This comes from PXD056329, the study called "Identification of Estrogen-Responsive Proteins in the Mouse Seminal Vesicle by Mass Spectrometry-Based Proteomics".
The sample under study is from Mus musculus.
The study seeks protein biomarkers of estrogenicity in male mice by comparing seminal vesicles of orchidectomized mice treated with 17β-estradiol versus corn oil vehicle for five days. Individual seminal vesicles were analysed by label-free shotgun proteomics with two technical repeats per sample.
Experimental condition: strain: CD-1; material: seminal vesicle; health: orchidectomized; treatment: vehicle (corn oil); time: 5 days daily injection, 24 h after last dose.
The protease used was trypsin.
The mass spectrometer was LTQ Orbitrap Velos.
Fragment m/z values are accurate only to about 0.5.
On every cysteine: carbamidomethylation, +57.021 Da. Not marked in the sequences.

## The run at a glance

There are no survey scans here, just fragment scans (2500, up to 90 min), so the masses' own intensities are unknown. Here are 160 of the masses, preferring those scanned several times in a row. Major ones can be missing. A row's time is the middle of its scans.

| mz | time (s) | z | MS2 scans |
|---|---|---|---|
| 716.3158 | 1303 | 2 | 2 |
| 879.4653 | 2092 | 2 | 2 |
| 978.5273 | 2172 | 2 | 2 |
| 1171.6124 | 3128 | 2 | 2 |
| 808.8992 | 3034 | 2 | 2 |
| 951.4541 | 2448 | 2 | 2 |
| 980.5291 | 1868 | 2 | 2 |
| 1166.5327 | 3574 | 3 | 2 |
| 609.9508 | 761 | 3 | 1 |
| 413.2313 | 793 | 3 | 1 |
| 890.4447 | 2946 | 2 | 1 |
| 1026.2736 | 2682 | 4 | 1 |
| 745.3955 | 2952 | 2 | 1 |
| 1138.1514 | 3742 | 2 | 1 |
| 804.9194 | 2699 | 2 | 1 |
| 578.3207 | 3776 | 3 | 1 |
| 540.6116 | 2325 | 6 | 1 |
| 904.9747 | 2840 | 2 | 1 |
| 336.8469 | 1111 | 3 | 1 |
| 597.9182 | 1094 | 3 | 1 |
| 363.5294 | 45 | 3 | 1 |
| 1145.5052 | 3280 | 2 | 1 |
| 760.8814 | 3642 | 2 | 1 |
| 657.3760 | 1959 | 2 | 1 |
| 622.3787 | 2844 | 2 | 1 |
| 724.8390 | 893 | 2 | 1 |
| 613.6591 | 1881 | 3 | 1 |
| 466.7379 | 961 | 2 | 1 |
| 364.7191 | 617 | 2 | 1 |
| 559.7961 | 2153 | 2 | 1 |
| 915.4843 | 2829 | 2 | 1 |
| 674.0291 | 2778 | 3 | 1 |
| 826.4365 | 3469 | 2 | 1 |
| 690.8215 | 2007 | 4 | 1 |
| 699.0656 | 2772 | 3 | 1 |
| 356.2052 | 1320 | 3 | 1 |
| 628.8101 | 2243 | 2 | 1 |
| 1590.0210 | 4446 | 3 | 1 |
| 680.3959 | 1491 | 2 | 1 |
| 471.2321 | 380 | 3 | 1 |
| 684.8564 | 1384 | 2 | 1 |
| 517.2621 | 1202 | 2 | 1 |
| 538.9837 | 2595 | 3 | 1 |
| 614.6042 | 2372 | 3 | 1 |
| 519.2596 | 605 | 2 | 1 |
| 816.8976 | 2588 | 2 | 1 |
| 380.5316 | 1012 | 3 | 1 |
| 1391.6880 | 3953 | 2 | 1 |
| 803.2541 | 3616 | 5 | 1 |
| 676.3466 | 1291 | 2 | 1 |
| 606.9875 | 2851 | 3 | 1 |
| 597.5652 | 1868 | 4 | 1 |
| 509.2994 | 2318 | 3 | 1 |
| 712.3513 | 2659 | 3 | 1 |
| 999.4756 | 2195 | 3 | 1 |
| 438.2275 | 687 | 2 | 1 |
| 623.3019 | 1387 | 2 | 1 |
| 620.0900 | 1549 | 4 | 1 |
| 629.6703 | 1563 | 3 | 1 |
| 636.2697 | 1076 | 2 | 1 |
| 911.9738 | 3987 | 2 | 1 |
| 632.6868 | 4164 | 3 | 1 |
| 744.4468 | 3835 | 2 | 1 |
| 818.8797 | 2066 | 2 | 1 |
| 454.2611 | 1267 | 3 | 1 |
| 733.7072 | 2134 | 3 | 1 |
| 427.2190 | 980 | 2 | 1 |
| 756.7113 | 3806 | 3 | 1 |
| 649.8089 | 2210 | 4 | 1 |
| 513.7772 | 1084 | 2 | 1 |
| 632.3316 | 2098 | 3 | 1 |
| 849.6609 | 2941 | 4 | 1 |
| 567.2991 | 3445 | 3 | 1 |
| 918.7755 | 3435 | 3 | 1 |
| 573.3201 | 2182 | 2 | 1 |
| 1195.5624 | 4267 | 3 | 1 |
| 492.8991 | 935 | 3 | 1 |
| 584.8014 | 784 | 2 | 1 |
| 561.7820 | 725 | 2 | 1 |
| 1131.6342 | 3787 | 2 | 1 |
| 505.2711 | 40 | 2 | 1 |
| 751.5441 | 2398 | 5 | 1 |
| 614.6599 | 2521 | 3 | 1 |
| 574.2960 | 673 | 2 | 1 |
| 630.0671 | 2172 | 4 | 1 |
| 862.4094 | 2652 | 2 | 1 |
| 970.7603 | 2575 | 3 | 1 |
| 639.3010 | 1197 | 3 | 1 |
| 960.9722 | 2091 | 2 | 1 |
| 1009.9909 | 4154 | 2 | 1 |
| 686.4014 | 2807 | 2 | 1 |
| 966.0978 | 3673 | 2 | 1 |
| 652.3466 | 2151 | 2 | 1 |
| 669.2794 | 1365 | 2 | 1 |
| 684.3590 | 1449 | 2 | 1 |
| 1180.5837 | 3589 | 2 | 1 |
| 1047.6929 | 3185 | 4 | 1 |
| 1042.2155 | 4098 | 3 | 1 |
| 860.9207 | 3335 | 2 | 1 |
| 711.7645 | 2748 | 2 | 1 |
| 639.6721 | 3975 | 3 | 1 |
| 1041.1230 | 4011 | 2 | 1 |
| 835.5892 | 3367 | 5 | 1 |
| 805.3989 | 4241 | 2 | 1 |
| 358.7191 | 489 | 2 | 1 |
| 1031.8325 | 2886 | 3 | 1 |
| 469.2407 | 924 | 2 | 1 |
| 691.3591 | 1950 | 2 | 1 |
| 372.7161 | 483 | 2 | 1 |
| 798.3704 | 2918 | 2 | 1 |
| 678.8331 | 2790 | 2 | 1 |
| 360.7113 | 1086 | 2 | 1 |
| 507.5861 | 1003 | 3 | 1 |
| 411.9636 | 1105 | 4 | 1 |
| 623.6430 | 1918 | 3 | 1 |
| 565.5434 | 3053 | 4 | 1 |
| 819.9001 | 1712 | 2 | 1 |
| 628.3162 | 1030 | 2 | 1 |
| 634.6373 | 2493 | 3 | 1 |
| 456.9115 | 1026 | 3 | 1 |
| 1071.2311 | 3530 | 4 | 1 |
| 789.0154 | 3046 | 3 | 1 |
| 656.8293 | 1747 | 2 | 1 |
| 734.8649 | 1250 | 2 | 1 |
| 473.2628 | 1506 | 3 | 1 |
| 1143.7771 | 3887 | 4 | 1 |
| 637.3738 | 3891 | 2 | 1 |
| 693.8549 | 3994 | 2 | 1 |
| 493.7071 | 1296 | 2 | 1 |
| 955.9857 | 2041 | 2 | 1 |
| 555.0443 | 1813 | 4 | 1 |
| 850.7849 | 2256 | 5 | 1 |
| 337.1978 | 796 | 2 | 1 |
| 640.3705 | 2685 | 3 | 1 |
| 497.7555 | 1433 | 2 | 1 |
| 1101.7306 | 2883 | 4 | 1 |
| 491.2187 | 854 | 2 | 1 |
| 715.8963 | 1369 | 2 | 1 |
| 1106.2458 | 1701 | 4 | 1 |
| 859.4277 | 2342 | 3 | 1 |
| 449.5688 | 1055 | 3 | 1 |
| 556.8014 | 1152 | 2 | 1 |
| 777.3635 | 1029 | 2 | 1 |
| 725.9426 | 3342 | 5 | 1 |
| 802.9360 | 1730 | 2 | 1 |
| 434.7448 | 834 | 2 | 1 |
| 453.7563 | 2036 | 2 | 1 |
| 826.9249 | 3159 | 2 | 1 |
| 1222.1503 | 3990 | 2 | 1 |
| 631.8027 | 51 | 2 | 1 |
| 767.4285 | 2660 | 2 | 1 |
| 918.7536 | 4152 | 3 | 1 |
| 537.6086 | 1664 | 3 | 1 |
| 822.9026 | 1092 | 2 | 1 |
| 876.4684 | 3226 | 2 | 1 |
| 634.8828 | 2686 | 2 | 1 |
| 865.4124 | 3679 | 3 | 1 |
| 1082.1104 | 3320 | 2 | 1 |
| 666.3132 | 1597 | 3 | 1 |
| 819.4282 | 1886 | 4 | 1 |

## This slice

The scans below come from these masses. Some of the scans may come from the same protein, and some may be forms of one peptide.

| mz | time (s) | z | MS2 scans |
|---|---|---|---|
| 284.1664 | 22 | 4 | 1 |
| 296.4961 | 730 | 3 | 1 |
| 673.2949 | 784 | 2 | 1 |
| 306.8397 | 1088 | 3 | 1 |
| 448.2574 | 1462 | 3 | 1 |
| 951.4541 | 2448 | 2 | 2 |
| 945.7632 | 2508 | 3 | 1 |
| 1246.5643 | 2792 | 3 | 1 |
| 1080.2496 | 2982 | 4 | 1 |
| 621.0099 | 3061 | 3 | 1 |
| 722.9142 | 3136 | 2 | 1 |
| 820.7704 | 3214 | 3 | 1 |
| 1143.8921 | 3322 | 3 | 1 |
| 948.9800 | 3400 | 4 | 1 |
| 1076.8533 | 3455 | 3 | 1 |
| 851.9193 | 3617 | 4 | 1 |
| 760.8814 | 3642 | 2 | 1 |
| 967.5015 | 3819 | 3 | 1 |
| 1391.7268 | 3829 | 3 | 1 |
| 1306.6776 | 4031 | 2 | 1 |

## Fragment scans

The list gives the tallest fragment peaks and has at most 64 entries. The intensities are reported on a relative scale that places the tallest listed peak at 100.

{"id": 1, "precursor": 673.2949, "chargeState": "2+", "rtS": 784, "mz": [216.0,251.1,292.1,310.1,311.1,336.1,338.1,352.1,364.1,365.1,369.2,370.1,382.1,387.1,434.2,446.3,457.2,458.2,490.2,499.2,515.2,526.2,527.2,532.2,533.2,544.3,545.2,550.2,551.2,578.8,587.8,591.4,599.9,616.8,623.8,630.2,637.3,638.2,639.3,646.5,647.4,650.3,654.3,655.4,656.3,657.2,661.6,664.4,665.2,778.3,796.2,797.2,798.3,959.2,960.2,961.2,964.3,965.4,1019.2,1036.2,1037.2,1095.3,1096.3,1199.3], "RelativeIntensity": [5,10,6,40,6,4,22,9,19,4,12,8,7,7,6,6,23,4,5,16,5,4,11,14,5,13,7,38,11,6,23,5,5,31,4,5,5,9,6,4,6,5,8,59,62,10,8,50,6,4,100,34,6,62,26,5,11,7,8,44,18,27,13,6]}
Labelled peaks:
- 310.1: y2
- 796.2: y6
- 959.2: y7
- 544.3: y8^2+
- 587.8: y9^2+
- 387.1: b4
- 550.2: b5
- 647.4: b6
- 1036.2: b9
- 1199.3: b10
- 292.1: y2-H2O
- 778.3: y6-H2O
- 369.2: b4-H2O
- 532.2: b5-H2O
- 630.2: b6-NH3
- 1019.2: b9-NH3
- 664.4: precursor-H2O^2+
- 551.2: b5 13C
- 797.2: y6 13C
- 960.2: y7 13C
- 1037.2: b9 13C
Sequence: GNSKYPNCDYK 0.99

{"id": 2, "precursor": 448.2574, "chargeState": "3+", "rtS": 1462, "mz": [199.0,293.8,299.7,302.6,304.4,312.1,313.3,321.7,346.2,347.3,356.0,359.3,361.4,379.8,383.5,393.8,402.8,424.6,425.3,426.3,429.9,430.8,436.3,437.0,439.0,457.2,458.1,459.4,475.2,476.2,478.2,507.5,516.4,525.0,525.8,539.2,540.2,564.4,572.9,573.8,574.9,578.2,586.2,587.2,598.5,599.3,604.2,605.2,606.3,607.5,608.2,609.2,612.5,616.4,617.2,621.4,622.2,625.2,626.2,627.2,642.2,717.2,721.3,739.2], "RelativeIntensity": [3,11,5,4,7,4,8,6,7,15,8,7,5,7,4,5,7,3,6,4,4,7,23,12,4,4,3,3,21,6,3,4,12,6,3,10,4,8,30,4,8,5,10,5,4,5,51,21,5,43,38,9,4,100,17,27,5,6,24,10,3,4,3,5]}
Labelled peaks:
- 347.3: y3
- 604.2: y5
- 717.2: y6
- 607.5: y11^2+
- 626.2: b6
- 586.2: y5-H2O
- 608.2: b6-H2O
- 605.2: y5 13C
- 609.2: b6-H2O 13C
- 627.2: b6 13C
Sequence: EQALAILQETVK 0.98

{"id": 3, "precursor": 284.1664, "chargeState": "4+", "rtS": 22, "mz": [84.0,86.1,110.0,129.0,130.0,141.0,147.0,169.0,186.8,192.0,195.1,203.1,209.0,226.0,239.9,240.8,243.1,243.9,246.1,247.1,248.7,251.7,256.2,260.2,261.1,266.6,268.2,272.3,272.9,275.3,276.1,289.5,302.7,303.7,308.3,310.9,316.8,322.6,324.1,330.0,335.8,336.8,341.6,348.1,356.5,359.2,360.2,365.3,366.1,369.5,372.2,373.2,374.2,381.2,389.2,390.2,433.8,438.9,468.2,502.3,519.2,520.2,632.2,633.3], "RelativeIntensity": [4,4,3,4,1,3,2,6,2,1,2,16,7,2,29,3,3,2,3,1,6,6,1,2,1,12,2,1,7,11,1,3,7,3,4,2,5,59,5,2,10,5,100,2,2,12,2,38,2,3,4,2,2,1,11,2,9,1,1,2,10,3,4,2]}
Labelled peaks:
- 147.0: y1
- 266.6: y5^2+
- 632.2: y6
- 389.2: b4
- 86.1: imm L/I
- 110.0: imm H
- 390.2: b4 13C
- 633.3: y6 13C
Sequence: GHGHLTSLLAK 0.90

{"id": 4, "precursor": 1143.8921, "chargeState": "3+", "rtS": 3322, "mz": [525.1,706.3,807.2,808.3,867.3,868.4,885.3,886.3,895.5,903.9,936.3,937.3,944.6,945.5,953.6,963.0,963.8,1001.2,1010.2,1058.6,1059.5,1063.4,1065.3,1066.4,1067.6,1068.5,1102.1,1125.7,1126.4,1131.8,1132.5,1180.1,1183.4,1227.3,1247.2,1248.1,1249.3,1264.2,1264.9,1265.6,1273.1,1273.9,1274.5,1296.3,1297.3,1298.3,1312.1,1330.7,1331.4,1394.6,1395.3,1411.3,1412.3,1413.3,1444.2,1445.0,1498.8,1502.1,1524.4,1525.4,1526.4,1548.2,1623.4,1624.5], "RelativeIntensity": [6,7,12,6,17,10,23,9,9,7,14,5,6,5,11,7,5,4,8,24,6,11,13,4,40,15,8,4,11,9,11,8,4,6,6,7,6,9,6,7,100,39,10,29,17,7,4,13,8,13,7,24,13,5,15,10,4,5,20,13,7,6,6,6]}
Labelled peaks:
- 807.2: y7
- 936.3: y8
- 1065.3: y9
- 1296.3: y11
- 1524.4: y13
- 1623.4: y14
- 1102.1: y20^2+
- 1180.1: y21^2+
- 1273.1: y22^2+
- 1330.7: y23^2+
- 1394.6: y24^2+
- 1444.2: y25^2+
- 1502.1: y26^2+
- 1063.4: y28^3+
- 885.3: b8
- 1227.3: b10
- 903.9: b16^2+
- 953.6: b17^2+
- 1067.6: b19^2+
- 1183.4: b21^2+
- 1312.1: b23^2+
- 1498.8: b27^2+
- 1548.2: b28^2+
- 525.1: b5-H2O
- 867.3: b8-H2O
- 1058.6: b19-H2O^2+
- 1411.3: y12 or b25-NH3^2+
- 808.3: y7 13C
- 886.3: b8 13C
- 937.3: y8 13C
- 1066.4: y9 13C
- 1297.3: y11 13C
- 1525.4: y13 13C
- 1624.5: y14 13C
Sequence: ELANDVKDWRPALNLAVLDCAEETNSAVCR 0.99

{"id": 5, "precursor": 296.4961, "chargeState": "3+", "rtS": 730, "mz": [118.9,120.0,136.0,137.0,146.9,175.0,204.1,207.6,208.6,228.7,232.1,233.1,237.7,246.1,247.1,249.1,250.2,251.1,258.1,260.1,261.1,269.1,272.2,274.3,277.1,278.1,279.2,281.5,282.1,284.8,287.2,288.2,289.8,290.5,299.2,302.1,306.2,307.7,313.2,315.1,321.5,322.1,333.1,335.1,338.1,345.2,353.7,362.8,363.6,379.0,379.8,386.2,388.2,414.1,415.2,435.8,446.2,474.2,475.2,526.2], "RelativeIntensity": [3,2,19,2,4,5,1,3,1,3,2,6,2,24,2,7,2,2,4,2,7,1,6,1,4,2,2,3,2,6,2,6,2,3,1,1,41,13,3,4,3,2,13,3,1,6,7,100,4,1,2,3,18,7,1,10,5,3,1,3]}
Labelled peaks:
- 175.0: y1
- 246.1: y2
- 345.2: y3
- 474.2: y4
- 306.2: y5^2+
- 362.8: y6^2+
- 277.1: b2
- 414.1: b3
- 249.1: a2
- 136.0: imm Y
- 415.2: b3 13C
- 475.2: y4 13C
Sequence: YLHEVAR 0.99

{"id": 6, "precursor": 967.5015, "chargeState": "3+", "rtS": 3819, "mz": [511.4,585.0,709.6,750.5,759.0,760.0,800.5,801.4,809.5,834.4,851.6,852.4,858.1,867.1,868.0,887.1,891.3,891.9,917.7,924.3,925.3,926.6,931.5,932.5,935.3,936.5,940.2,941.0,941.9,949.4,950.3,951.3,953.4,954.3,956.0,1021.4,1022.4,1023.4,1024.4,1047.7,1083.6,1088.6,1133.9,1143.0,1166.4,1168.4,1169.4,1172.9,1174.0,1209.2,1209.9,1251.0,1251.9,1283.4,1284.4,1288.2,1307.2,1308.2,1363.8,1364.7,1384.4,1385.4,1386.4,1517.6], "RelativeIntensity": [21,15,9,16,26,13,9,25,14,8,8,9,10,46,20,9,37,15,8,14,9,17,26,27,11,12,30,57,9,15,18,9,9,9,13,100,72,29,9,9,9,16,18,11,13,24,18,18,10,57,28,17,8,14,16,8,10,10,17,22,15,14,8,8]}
Labelled peaks:
- 924.3: y7
- 1021.4: y8
- 511.4: y8^2+
- 1168.4: y9
- 1283.4: y10
- 1384.4: y11
- 1172.9: y20^2+
- 709.6: b13^2+
- 809.5: b15^2+
- 867.1: b16^2+
- 940.2: b17^2+
- 1251.0: b22^2+
- 1307.2: b23^2+
- 1363.8: b24^2+
- 953.4: b9-H2O
- 954.3: b9-NH3
- 800.5: b15-H2O^2+
- 931.5: b17-H2O^2+
- 759.0: b14^2+ or b7
- 925.3: y7 13C
- 1022.4: y8 13C
- 1169.4: y9 13C
- 1385.4: y11 13C
Sequence: VLNTESDLVNKFGVTDFPSCYLLLR 0.90

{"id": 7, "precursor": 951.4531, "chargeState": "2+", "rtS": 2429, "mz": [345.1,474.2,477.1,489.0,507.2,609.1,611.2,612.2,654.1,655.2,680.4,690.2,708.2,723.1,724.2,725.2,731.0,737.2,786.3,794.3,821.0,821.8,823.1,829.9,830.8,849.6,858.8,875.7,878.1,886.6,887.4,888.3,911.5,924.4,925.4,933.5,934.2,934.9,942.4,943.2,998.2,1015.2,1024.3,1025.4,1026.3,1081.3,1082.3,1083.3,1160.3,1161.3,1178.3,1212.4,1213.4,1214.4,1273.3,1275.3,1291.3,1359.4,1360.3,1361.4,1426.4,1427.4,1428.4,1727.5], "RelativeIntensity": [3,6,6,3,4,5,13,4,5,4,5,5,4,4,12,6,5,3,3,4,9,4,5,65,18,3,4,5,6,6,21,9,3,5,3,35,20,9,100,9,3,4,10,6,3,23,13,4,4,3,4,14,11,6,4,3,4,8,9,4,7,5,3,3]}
Relative to scan 5, the neutral mass is about 1014.43 Da heavier. Shared peaks include scan 5's y3 and y4. Shifted by that mass: that scan's b2 to 1291.3 (b11 here).
Labelled peaks:
- 345.1: y3
- 474.2: y4
- 611.2: y5
- 724.2: y6
- 887.4: y7
- 1024.3: y8
- 1081.3: y9
- 1212.4: y10
- 1359.4: y11
- 680.4: y11^2+
- 829.9: y14^2+
- 690.2: b6
- 878.1: b8
- 1015.2: b9
- 1178.3: b10
- 1291.3: b11
- 1727.5: b15
- 998.2: b9-NH3
- 1160.3: b10-H2O
- 1273.3: b11-H2O
- 821.0: b7 or y14-H2O^2+
- 942.4: precursor-H2O^2+
- 612.2: y5 13C
- 725.2: y6 13C
- 888.3: y7 13C
- 1025.4: y8 13C
- 1082.3: y9 13C
- 1213.4: y10 13C
Sequence: ENPTTFMGHYLHEVAR 0.99

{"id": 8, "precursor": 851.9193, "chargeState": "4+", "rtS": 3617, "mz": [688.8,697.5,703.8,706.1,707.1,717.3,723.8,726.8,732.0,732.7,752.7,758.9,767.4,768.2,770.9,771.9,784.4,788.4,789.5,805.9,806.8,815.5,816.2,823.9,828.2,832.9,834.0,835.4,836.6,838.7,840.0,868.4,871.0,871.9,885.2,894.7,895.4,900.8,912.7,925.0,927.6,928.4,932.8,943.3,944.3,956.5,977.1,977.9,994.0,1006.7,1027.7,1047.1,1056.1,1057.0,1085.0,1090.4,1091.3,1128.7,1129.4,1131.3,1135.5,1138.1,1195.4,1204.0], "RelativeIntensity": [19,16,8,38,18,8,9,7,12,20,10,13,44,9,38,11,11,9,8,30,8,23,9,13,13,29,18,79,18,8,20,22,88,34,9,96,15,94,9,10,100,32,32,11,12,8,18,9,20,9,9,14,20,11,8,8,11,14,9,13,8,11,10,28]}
Labelled peaks:
- 956.5: y8
- 770.9: y13^2+
- 835.4: y14^2+
- 871.0: y15^2+
- 927.6: y16^2+
- 977.1: y17^2+
- 1027.7: y18^2+
- 1056.1: y19^2+
- 900.8: y24^3+
- 706.1: b6
- 1131.3: b10
- 726.8: b13^2+
- 832.9: b15^2+
- 932.8: b17^2+
- 868.4: b16^2+ or y23^3+
- 707.1: b6 13C
Sequence: CCAEANPPACYGTVLAEFQPLVEEPKNLVK 0.90

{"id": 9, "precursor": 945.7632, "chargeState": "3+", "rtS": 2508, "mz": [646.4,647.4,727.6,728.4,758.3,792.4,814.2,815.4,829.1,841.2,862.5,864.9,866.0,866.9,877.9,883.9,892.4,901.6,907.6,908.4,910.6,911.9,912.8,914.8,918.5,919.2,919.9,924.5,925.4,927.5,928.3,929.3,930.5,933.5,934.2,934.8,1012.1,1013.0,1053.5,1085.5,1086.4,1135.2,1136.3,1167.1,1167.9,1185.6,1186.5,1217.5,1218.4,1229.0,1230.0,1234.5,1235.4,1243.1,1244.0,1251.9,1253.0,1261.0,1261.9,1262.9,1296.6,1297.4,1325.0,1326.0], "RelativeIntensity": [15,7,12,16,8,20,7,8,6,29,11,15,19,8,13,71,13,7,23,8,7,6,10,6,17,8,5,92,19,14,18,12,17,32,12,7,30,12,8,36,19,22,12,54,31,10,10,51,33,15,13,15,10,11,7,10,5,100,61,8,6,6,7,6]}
Labelled peaks:
- 646.4: y11^2+
- 728.4: y12^2+
- 792.4: y13^2+
- 866.0: y14^2+
- 930.5: y15^2+
- 1012.1: y16^2+
- 1085.5: y17^2+
- 1167.1: y18^2+
- 1217.5: y19^2+
- 1261.0: y20^2+
- 841.2: y20^3+
- 1325.0: y22^2+
- 883.9: y22^3+
- 907.6: y23^3+
- 1234.5: b11-H2O
- 864.9: y21^3+ or b22^3+
- 1235.4: b11-H2O 13C
Sequence: DAGASTYM(ox)YEFEYRPSFVSAM(ox)RPK 0.99

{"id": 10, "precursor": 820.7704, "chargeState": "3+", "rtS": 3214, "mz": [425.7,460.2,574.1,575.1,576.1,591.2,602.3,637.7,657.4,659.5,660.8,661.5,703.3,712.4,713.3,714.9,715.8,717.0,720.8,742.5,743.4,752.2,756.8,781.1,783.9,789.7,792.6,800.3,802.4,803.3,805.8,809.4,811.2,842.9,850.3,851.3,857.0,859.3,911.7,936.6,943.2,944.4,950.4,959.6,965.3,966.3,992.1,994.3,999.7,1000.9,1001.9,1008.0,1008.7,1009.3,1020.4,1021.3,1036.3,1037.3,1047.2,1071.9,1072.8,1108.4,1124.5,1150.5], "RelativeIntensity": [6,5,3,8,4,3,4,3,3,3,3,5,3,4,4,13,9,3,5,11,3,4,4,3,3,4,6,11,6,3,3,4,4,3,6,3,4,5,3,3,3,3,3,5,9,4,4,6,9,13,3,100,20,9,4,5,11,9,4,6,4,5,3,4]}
Labelled peaks:
- 850.3: y7
- 965.3: y8
- 1036.3: y9
- 720.8: y12^2+
- 802.4: y13^2+
- 859.3: y14^2+
- 1008.0: y17^2+
- 1071.9: y18^2+
- 714.9: y18^3+
- 1020.4: b9
- 805.8: b14^2+
- 1000.9: b17^2+
- 851.3: y7 13C
- 966.3: y8 13C
Sequence: FGIKPSINYYQLADFKDALTR 0.99

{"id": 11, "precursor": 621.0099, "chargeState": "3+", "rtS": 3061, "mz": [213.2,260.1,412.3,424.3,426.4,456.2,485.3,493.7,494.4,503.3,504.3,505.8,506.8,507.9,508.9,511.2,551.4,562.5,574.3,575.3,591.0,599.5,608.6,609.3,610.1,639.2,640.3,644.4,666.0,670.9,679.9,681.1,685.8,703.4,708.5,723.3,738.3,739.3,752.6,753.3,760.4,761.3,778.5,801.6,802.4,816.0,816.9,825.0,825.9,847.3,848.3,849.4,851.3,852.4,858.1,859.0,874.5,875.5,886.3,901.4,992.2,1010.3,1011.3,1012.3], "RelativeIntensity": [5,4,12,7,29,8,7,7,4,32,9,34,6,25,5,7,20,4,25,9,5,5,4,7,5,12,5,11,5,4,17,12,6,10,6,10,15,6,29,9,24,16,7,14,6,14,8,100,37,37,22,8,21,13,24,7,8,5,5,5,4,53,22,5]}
Labelled peaks:
- 260.1: y2
- 503.3: y4
- 574.3: y5
- 760.4: y6
- 847.3: y7
- 1010.3: y8
- 505.8: y8^2+
- 562.5: y9^2+
- 703.4: y12^2+
- 825.0: y14^2+
- 874.5: y15^2+
- 213.2: b2
- 456.2: b4
- 738.3: b7
- 851.3: b8
- 426.4: b8^2+
- 507.9: b9^2+
- 551.4: b10^2+
- 644.4: b11^2+
- 679.9: b12^2+
- 708.5: b13^2+
- 801.6: b14^2+
- 858.1: b15^2+
- 816.0: y14-H2O^2+
- 504.3: y4 13C
- 575.3: y5 13C
- 739.3: b7 13C
- 848.3: y7 13C
- 852.4: b8 13C
- 1011.3: y8 13C
Sequence: IVKDPQGIYSWAGWIK 0.90

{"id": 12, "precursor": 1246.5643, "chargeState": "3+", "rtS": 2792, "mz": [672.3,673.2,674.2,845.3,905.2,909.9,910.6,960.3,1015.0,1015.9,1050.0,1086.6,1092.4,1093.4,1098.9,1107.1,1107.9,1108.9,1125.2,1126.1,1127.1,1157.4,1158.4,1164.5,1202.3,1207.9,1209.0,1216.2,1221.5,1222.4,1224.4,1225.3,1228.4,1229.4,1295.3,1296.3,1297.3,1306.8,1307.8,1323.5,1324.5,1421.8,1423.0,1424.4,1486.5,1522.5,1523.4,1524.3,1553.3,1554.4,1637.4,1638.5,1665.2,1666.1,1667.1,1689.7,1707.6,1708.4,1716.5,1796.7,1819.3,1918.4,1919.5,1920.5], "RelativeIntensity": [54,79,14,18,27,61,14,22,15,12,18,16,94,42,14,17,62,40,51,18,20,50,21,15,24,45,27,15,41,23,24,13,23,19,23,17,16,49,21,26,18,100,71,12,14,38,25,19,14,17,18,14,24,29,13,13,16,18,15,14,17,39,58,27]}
Labelled peaks:
- 1125.2: y9
- 1224.4: y10
- 1295.3: y11
- 1522.5: y13
- 1637.4: y14
- 1708.4: y15
- 960.3: y17^2+
- 1216.2: y21^2+
- 1323.5: y23^2+
- 1421.8: y25^2+
- 1207.9: y32^3+
- 1689.7: b15
- 845.3: b15^2+
- 909.9: b16^2+
- 1015.0: b18^2+
- 1107.9: b20^2+
- 1157.4: b21^2+
- 1221.5: b22^2+
- 1306.8: b24^2+
- 1665.2: b30^2+
- 1098.9: b20-H2O^2+
- 1126.1: y9 13C
- 1225.3: y10 13C
- 1296.3: y11 13C
- 1523.4: y13 13C
- 1638.5: y14 13C
Sequence: DMTN(deam)GSCKPVNTFVHEPLADVQAVCSQENVTCK with an M+1 precursor 0.80 / DMTNGSCKPVN(deam)TFVHEPLADVQAVCSQENVTCK with an M+1 precursor 0.05

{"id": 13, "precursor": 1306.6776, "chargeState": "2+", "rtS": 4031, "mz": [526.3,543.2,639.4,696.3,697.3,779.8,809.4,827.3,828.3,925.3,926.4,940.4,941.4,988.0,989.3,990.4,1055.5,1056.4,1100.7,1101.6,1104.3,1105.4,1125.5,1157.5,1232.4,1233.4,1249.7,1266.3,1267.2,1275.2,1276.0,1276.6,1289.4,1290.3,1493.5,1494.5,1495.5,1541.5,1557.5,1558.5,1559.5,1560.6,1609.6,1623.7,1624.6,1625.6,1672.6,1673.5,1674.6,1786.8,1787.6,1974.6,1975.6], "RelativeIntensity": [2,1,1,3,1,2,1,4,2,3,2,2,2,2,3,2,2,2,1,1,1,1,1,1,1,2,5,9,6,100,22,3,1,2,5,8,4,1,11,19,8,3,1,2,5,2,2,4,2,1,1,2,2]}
Labelled peaks:
- 989.3: y9
- 1104.3: y10
- 1232.4: y11
- 1557.5: y14
- 779.8: y14^2+
- 696.3: b7
- 827.3: b8
- 940.4: b9
- 1623.7: b15
- 697.3: b7 13C
- 828.3: b8 13C
- 990.4: y9 13C
Sequence: DLAILLGMLDPVEKDANNM(ox)PVTAR 0.90

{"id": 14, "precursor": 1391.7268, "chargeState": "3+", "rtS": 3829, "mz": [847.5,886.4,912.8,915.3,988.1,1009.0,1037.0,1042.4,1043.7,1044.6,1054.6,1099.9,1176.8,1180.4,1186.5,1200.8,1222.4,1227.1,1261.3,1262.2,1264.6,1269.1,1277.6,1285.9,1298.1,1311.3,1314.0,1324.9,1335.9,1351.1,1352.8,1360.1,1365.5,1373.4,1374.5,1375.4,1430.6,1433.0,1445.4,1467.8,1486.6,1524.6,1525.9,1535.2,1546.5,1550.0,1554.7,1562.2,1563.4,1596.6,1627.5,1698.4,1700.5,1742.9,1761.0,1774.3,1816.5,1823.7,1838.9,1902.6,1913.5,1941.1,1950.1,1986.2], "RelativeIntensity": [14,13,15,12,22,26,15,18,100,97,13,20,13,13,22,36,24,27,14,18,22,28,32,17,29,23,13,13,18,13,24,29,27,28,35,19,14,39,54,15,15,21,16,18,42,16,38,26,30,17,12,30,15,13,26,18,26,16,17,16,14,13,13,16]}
Labelled peaks: no assignments
Sequence: no reliable match

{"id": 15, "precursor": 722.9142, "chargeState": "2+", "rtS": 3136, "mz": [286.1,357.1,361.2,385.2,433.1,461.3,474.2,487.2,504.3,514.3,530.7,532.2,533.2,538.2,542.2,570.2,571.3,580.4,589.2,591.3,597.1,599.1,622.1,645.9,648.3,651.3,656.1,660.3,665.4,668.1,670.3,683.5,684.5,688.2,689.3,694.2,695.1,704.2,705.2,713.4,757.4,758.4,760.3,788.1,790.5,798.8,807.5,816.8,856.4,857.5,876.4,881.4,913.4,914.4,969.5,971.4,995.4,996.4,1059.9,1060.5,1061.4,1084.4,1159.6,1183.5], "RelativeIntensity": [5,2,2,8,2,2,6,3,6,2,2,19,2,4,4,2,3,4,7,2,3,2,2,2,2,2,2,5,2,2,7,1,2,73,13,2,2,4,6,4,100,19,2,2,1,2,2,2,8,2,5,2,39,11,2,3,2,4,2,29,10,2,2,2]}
Labelled peaks:
- 361.2: y3
- 474.2: y4
- 660.3: y6
- 757.4: y7
- 856.4: y8
- 913.4: y9
- 1060.5: y10
- 580.4: y11^2+
- 286.1: b3
- 385.2: b4
- 532.2: b5
- 589.2: b6
- 688.2: b7
- 971.4: b10
- 1183.5: b12
- 670.3: b7-H2O
- 357.1: a4
- 504.3: a5
- 533.2: b5 13C
- 689.3: b7 13C
- 758.4: y7 13C
- 857.5: y8 13C
- 914.4: y9 13C
- 1061.4: y10 13C
Sequence: ADVVFGVPSVIVSR 0.99

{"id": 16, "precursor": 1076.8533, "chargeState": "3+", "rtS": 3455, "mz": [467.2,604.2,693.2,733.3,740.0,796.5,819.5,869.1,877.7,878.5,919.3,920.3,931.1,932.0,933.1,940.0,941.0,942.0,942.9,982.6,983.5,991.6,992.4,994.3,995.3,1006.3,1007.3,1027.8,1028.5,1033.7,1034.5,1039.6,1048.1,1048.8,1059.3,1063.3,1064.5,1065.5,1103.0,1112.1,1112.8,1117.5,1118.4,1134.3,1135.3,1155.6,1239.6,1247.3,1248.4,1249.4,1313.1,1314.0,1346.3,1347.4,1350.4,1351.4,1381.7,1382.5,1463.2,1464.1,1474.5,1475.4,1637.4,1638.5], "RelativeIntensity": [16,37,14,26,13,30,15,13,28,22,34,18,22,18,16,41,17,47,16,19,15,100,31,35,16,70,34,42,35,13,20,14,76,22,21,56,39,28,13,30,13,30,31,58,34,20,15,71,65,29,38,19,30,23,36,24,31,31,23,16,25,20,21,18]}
Labelled peaks:
- 467.2: y3
- 604.2: y4
- 733.3: y5
- 919.3: y6
- 1006.3: y7
- 1134.3: y8
- 1247.3: y9
- 1346.3: y10
- 1474.5: y11
- 819.5: y12^2+
- 940.0: y14^2+
- 1118.4: y18^2+
- 693.2: b6
- 994.3: b9
- 1350.4: b13
- 740.0: b14^2+
- 796.5: b15^2+
- 877.7: b16^2+
- 942.0: b17^2+
- 991.6: b18^2+
- 1048.1: b19^2+
- 1112.1: b20^2+
- 1155.6: b21^2+
- 1313.1: b23^2+
- 1381.7: b24^2+
- 1463.2: b25^2+
- 1027.8: b26^3+
- 1103.0: b20-H2O^2+
- 1239.6: b22-H2O^2+
- 920.3: y6 13C
- 995.3: b9 13C
- 1007.3: y7 13C
- 1135.3: y8 13C
- 1347.4: y10 13C
- 1351.4: b13 13C
- 1475.4: y11 13C
Sequence: GHRDVQSTLSPGDQLYQVIQSWEHYRE 0.99

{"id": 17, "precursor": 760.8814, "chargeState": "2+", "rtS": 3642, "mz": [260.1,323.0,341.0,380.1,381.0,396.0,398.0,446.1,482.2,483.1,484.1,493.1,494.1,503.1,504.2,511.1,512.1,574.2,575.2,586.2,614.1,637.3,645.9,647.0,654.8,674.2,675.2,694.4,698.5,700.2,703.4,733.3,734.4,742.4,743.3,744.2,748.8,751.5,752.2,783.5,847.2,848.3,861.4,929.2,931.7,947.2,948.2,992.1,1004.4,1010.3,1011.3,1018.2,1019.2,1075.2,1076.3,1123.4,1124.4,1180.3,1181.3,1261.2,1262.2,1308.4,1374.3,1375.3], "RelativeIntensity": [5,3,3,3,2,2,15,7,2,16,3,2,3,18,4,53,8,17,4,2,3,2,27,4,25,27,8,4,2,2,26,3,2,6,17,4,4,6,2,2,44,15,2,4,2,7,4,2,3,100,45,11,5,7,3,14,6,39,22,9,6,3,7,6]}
Compared with scan 11, the neutral mass is about 340.26 Da lighter. Shared peaks include that scan's y2, y4, y5, y7, y8 and y12^2+. Shifted by that mass, divided by the ion's charge: scan 11's b7 to 398.0 (b4 here), b8 to 511.1 (b5 here), y14^2+ to 654.8 (y11^2+ here).
Labelled peaks:
- 260.1: y2
- 446.1: y3
- 503.1: y4
- 574.2: y5
- 847.2: y7
- 1010.3: y8
- 1123.4: y9
- 1180.3: y10
- 1308.4: y11
- 654.8: y11^2+
- 703.4: y12^2+
- 341.0: b3
- 398.0: b4
- 511.1: b5
- 674.2: b6
- 947.2: b8
- 1018.2: b9
- 1075.2: b10
- 1261.2: b11
- 1374.3: b12
- 992.1: y8-H2O
- 323.0: b3-H2O
- 380.1: b4-H2O
- 493.1: b5-H2O
- 494.1: b5-NH3
- 929.2: b8-H2O
- 483.1: a5
- 743.3: y6-NH3 or b7-H2O
- 504.2: y4 13C
- 512.1: b5 13C
- 575.2: y5 13C
- 675.2: b6 13C
- 848.3: y7 13C
- 948.2: b8 13C
- 1011.3: y8 13C
- 1019.2: b9 13C
- 1076.3: b10 13C
- 1124.4: y9 13C
- 1181.3: y10 13C
- 1262.2: b11 13C
- 1375.3: b12 13C
Sequence: DPQGIYSWAGWIK 0.99

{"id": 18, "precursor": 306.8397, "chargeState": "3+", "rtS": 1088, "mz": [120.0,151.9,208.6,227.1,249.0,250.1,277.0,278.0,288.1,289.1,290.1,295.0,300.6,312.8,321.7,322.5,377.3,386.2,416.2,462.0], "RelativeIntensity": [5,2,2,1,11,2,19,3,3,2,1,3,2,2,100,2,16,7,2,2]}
Labelled peaks:
- 288.1: y2
- 321.7: y5^2+
- 386.2: y6^2+
- 277.0: b2
- 377.3: y6-H2O^2+
- 249.0: a2
Sequence: FEPEKLR 0.98

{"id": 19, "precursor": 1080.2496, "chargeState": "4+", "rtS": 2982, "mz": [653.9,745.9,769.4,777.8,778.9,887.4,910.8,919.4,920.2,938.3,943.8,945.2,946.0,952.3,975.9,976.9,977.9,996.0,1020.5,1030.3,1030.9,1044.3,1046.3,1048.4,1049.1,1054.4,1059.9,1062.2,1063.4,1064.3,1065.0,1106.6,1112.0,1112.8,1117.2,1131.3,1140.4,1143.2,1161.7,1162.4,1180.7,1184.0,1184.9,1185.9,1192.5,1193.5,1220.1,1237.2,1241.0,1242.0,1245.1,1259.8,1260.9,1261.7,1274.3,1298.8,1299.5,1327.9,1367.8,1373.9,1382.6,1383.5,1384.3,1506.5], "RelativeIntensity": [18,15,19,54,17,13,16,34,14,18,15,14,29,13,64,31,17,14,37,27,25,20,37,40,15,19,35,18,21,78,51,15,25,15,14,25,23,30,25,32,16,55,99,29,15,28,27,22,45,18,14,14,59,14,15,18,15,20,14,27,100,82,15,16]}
Labelled peaks:
- 1044.3: y18^2+
- 1184.9: y21^2+
- 1241.0: y22^2+
- 1298.8: y23^2+
- 1382.6: y25^2+
- 1054.4: b9
- 653.9: b11^2+
- 777.8: b13^2+
- 919.4: b16^2+
- 975.9: b17^2+
- 1059.9: b19^2+
- 1245.1: b23^2+
- 1193.5: y10-H2O
- 1143.2: b21-H2O^2+
- 1373.9: y36^3+ or y25-H2O^2+
Sequence: KAHCLSEVEHDTM(ox)PADLPAIAADFVEDQEVCKNYAEAK 0.90

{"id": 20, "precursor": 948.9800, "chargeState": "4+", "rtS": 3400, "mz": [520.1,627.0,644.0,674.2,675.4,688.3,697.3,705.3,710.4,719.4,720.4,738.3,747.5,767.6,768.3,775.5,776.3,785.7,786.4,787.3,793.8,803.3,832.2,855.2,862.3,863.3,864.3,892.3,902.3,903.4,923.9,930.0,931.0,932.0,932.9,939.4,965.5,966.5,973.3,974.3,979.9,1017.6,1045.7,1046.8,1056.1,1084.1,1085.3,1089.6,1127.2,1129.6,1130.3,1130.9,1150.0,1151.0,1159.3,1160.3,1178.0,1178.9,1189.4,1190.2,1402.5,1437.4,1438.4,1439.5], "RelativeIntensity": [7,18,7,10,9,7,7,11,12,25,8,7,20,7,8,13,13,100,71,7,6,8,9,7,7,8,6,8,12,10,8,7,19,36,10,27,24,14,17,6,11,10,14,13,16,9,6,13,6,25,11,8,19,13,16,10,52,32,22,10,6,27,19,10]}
Labelled peaks:
- 965.5: y17^2+
- 1045.7: y18^2+
- 1129.6: y20^2+
- 1178.0: y21^2+
- 785.7: y21^3+
- 719.4: b12^2+
- 932.0: b16^2+
- 1150.0: b20^2+
- 1056.1: b28^3+
- 747.5: y13^2+ or y20-H2O^3+
- 1189.4: y31^3+ or b21-H2O^2+
Sequence: LIDALESHRDTWPPACPPLEPAKLNDIDGFFTR with an M+1 precursor 0.90

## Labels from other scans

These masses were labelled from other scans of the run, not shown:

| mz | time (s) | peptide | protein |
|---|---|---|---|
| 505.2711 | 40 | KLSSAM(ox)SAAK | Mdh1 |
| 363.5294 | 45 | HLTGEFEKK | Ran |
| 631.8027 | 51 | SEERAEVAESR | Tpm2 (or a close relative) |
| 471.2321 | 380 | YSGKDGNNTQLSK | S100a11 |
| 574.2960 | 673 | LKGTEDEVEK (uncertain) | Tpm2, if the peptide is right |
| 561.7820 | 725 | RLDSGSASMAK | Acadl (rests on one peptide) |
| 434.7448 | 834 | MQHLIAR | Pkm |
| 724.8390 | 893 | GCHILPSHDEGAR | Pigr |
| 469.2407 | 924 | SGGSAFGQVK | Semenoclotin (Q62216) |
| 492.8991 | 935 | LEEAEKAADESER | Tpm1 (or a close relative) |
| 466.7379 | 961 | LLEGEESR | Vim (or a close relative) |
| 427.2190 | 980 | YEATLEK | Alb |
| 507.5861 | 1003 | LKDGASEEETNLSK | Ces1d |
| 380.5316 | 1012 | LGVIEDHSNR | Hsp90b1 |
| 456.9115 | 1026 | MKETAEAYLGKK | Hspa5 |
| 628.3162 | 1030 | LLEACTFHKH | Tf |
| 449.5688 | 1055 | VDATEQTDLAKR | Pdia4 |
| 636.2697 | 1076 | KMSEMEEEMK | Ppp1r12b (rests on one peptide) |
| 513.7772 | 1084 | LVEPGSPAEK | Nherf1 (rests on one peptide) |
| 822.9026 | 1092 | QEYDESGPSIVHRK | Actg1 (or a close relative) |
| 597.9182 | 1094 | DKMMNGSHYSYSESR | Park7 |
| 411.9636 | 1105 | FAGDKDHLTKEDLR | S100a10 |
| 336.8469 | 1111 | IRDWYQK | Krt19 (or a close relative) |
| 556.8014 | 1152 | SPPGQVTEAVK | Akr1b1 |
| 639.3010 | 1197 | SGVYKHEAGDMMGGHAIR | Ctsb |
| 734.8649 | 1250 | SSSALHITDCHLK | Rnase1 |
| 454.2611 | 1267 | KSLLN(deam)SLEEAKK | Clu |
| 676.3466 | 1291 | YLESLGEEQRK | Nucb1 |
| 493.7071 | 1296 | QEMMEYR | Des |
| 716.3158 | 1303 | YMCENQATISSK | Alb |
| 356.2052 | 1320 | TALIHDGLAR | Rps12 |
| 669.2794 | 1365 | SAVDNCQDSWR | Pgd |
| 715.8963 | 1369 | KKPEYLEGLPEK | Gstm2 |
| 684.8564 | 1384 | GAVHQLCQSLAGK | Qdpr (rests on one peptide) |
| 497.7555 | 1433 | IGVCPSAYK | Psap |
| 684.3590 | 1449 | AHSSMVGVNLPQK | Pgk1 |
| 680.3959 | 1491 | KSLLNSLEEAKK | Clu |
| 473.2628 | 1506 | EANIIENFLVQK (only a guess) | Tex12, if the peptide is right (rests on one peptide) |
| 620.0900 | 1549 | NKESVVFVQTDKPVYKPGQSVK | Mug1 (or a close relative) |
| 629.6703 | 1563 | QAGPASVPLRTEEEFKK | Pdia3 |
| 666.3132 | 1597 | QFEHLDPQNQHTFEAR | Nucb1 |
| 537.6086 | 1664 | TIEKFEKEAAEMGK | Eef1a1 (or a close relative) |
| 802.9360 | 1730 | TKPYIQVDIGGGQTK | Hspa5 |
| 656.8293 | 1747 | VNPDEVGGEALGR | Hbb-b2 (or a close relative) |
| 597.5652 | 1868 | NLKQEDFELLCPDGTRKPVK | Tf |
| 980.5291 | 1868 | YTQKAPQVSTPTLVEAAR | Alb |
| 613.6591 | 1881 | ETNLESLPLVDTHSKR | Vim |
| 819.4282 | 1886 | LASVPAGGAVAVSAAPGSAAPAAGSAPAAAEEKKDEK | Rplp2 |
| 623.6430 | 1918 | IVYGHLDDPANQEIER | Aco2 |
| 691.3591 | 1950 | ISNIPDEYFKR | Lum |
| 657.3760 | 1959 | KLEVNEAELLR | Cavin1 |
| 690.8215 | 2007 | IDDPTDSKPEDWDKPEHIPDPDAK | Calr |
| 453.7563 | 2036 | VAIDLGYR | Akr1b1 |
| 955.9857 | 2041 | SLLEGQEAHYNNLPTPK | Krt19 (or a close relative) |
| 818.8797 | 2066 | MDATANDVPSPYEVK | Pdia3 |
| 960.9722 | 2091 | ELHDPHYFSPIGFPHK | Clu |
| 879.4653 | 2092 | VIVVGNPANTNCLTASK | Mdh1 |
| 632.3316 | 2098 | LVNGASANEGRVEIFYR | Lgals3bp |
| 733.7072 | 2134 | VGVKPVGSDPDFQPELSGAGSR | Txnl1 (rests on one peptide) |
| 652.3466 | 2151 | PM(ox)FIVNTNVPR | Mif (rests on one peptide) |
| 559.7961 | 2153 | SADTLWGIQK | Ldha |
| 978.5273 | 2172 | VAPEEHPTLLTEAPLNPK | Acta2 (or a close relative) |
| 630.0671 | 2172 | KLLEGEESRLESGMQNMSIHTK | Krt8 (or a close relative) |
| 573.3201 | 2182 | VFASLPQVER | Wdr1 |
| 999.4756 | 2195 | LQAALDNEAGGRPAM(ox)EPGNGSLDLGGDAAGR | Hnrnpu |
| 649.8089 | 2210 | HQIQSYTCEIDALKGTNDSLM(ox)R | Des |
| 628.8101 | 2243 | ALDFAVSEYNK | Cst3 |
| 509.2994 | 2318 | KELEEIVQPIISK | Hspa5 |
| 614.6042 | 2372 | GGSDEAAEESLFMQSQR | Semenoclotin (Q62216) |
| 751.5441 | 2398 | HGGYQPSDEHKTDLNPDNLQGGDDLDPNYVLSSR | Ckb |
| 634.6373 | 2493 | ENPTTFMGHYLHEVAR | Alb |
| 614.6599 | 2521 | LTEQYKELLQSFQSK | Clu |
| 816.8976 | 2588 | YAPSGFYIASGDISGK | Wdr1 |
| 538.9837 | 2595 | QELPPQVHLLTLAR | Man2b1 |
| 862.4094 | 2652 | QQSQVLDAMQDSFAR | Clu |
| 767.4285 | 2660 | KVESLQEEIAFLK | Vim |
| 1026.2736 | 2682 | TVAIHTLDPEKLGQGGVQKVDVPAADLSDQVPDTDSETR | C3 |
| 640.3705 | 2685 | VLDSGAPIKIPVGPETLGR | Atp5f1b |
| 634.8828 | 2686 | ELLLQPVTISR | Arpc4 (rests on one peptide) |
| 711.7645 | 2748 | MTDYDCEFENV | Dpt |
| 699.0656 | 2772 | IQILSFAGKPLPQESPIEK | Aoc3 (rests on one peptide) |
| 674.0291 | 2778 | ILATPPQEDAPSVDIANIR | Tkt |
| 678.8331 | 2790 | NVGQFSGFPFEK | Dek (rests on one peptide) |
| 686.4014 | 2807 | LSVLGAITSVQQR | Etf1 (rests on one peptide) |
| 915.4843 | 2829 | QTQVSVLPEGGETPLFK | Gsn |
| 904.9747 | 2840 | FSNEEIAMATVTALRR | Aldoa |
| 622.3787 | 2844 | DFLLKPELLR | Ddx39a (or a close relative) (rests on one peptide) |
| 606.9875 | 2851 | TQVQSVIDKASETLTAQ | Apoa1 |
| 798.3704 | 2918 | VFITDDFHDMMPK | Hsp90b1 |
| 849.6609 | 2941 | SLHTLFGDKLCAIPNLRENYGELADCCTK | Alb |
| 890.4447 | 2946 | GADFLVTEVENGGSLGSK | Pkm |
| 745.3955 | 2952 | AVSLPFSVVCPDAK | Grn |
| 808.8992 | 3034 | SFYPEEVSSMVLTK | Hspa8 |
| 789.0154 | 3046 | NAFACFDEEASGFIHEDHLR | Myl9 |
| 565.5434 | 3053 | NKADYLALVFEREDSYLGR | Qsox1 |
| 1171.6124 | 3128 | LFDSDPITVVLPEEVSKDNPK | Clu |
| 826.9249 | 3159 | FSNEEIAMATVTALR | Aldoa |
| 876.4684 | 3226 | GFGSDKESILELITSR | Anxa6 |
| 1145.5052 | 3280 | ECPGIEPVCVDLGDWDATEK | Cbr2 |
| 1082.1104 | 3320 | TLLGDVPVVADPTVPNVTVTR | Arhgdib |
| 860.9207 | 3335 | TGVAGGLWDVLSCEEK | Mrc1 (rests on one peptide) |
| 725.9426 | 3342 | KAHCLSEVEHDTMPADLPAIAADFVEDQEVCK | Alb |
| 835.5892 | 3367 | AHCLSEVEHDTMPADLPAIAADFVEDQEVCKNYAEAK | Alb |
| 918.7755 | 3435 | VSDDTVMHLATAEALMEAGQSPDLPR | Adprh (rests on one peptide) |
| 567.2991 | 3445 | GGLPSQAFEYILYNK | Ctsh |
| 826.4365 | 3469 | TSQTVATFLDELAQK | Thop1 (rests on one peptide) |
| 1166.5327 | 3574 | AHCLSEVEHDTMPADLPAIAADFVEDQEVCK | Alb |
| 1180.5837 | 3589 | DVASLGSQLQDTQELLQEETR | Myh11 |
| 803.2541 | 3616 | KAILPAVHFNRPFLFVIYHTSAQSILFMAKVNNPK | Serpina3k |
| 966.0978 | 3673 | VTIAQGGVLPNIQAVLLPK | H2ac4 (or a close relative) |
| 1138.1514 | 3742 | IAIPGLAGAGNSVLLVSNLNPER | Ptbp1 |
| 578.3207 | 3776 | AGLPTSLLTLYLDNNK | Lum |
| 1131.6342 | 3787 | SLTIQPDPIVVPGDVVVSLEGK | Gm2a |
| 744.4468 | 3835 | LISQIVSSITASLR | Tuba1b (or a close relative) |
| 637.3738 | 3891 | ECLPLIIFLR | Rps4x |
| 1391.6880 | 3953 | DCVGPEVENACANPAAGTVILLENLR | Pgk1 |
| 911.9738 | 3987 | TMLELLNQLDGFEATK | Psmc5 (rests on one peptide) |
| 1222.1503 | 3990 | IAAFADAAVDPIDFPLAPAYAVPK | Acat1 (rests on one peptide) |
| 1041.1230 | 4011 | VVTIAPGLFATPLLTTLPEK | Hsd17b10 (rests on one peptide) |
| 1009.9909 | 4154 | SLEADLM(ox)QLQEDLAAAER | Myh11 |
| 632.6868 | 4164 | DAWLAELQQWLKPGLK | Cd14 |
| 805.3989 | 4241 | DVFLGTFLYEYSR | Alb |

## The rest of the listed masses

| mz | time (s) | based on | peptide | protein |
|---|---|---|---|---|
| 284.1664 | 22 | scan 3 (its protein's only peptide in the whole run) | GHGHLTSLLAK | Ubn1 (rests on one peptide) |
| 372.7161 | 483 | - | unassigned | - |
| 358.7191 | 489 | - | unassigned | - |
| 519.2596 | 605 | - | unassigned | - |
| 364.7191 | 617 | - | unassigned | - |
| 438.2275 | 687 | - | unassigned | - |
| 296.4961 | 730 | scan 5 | YLHEVAR | Alb (or a close relative) |
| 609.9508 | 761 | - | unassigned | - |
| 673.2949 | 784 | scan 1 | GNSKYPNCDYK | Rnase1 |
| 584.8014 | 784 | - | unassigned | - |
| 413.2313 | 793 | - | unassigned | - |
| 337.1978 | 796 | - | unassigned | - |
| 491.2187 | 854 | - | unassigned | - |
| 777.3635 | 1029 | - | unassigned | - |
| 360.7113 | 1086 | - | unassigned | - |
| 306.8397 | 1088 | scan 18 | FEPEKLR | Cnn1 |
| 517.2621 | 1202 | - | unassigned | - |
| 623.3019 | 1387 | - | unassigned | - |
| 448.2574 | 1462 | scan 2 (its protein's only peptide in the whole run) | EQALAILQETVK | Spef1l (rests on one peptide) |
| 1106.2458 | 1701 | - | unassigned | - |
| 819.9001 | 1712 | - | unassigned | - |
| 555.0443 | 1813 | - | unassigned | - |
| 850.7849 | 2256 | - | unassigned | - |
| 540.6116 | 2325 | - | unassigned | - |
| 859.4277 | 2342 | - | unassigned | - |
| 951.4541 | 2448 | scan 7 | ENPTTFMGHYLHEVAR | Alb |
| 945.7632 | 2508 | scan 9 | DAGASTYM(ox)YEFEYRPSFVSAM(ox)RPK | Ces1d |
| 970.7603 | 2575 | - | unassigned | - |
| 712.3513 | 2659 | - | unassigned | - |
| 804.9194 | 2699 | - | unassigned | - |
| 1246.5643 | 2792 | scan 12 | DMTN(deam)GSCKPVNTFVHEPLADVQAVCSQENVTCK with an M+1 precursor (uncertain) | Rnase1 |
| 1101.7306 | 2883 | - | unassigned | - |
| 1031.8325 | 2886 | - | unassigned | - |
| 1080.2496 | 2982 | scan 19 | KAHCLSEVEHDTM(ox)PADLPAIAADFVEDQEVCKNYAEAK | Alb |
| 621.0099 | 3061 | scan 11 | IVKDPQGIYSWAGWIK | Lyz3 |
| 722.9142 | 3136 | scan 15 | ADVVFGVPSVIVSR | Ces1d |
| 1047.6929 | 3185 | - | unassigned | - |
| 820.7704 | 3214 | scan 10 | FGIKPSINYYQLADFKDALTR | Rnaset2b |
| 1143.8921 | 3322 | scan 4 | ELANDVKDWRPALNLAVLDCAEETNSAVCR | Qsox1 |
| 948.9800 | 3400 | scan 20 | LIDALESHRDTWPPACPPLEPAKLNDIDGFFTR with an M+1 precursor | Qsox1 |
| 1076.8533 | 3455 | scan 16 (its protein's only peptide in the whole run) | GHRDVQSTLSPGDQLYQVIQSWEHYRE | Pglyrp1 (rests on one peptide) |
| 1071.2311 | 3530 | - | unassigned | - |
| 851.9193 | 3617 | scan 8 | CCAEANPPACYGTVLAEFQPLVEEPKNLVK | Alb |
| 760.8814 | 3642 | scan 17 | DPQGIYSWAGWIK | Lyz3 |
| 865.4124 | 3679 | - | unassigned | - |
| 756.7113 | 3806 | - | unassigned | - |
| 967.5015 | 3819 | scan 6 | VLNTESDLVNKFGVTDFPSCYLLLR | Qsox1 |
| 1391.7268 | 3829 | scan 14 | unassigned | - |
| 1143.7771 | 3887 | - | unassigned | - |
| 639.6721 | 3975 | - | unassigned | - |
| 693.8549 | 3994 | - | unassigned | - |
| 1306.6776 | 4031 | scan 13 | DLAILLGMLDPVEKDANNM(ox)PVTAR | a variant or close relative of Prdx6 |
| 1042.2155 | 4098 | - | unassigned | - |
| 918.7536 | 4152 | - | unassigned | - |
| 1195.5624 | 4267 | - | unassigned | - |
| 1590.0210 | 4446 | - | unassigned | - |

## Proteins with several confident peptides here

- Scans 1 and 12: 2 peptides of Ribonuclease pancreatic (Rnase1, P00683). These scans cover residues 59-91 and 113-123 of its 149 residues.
- Scans 4, 6 and 20: 3 peptides of Sulfhydryl oxidase 1 (Qsox1, Q8BND5). These scans cover residues 85-114, 153-185 and 221-245 of its 748 residues.
- Scans 5, 7, 8 and 19: 4 peptides of Albumin (Alb, P07724). These scans cover residues 153-168, 310-347 and 384-413 of its 608 residues. 1 of the peptides could also come from a close relative.
- Scans 9 and 15: 2 peptides of Carboxylesterase 1D (Ces1d, Q8VCT4). These scans cover residues 420-433 and 437-460 of its 565 residues.
- Scans 11 and 17: 2 peptides of 9530003J23Rik protein (Lyz3, Q8BM26). These scans cover residues 120-135 of its 151 residues.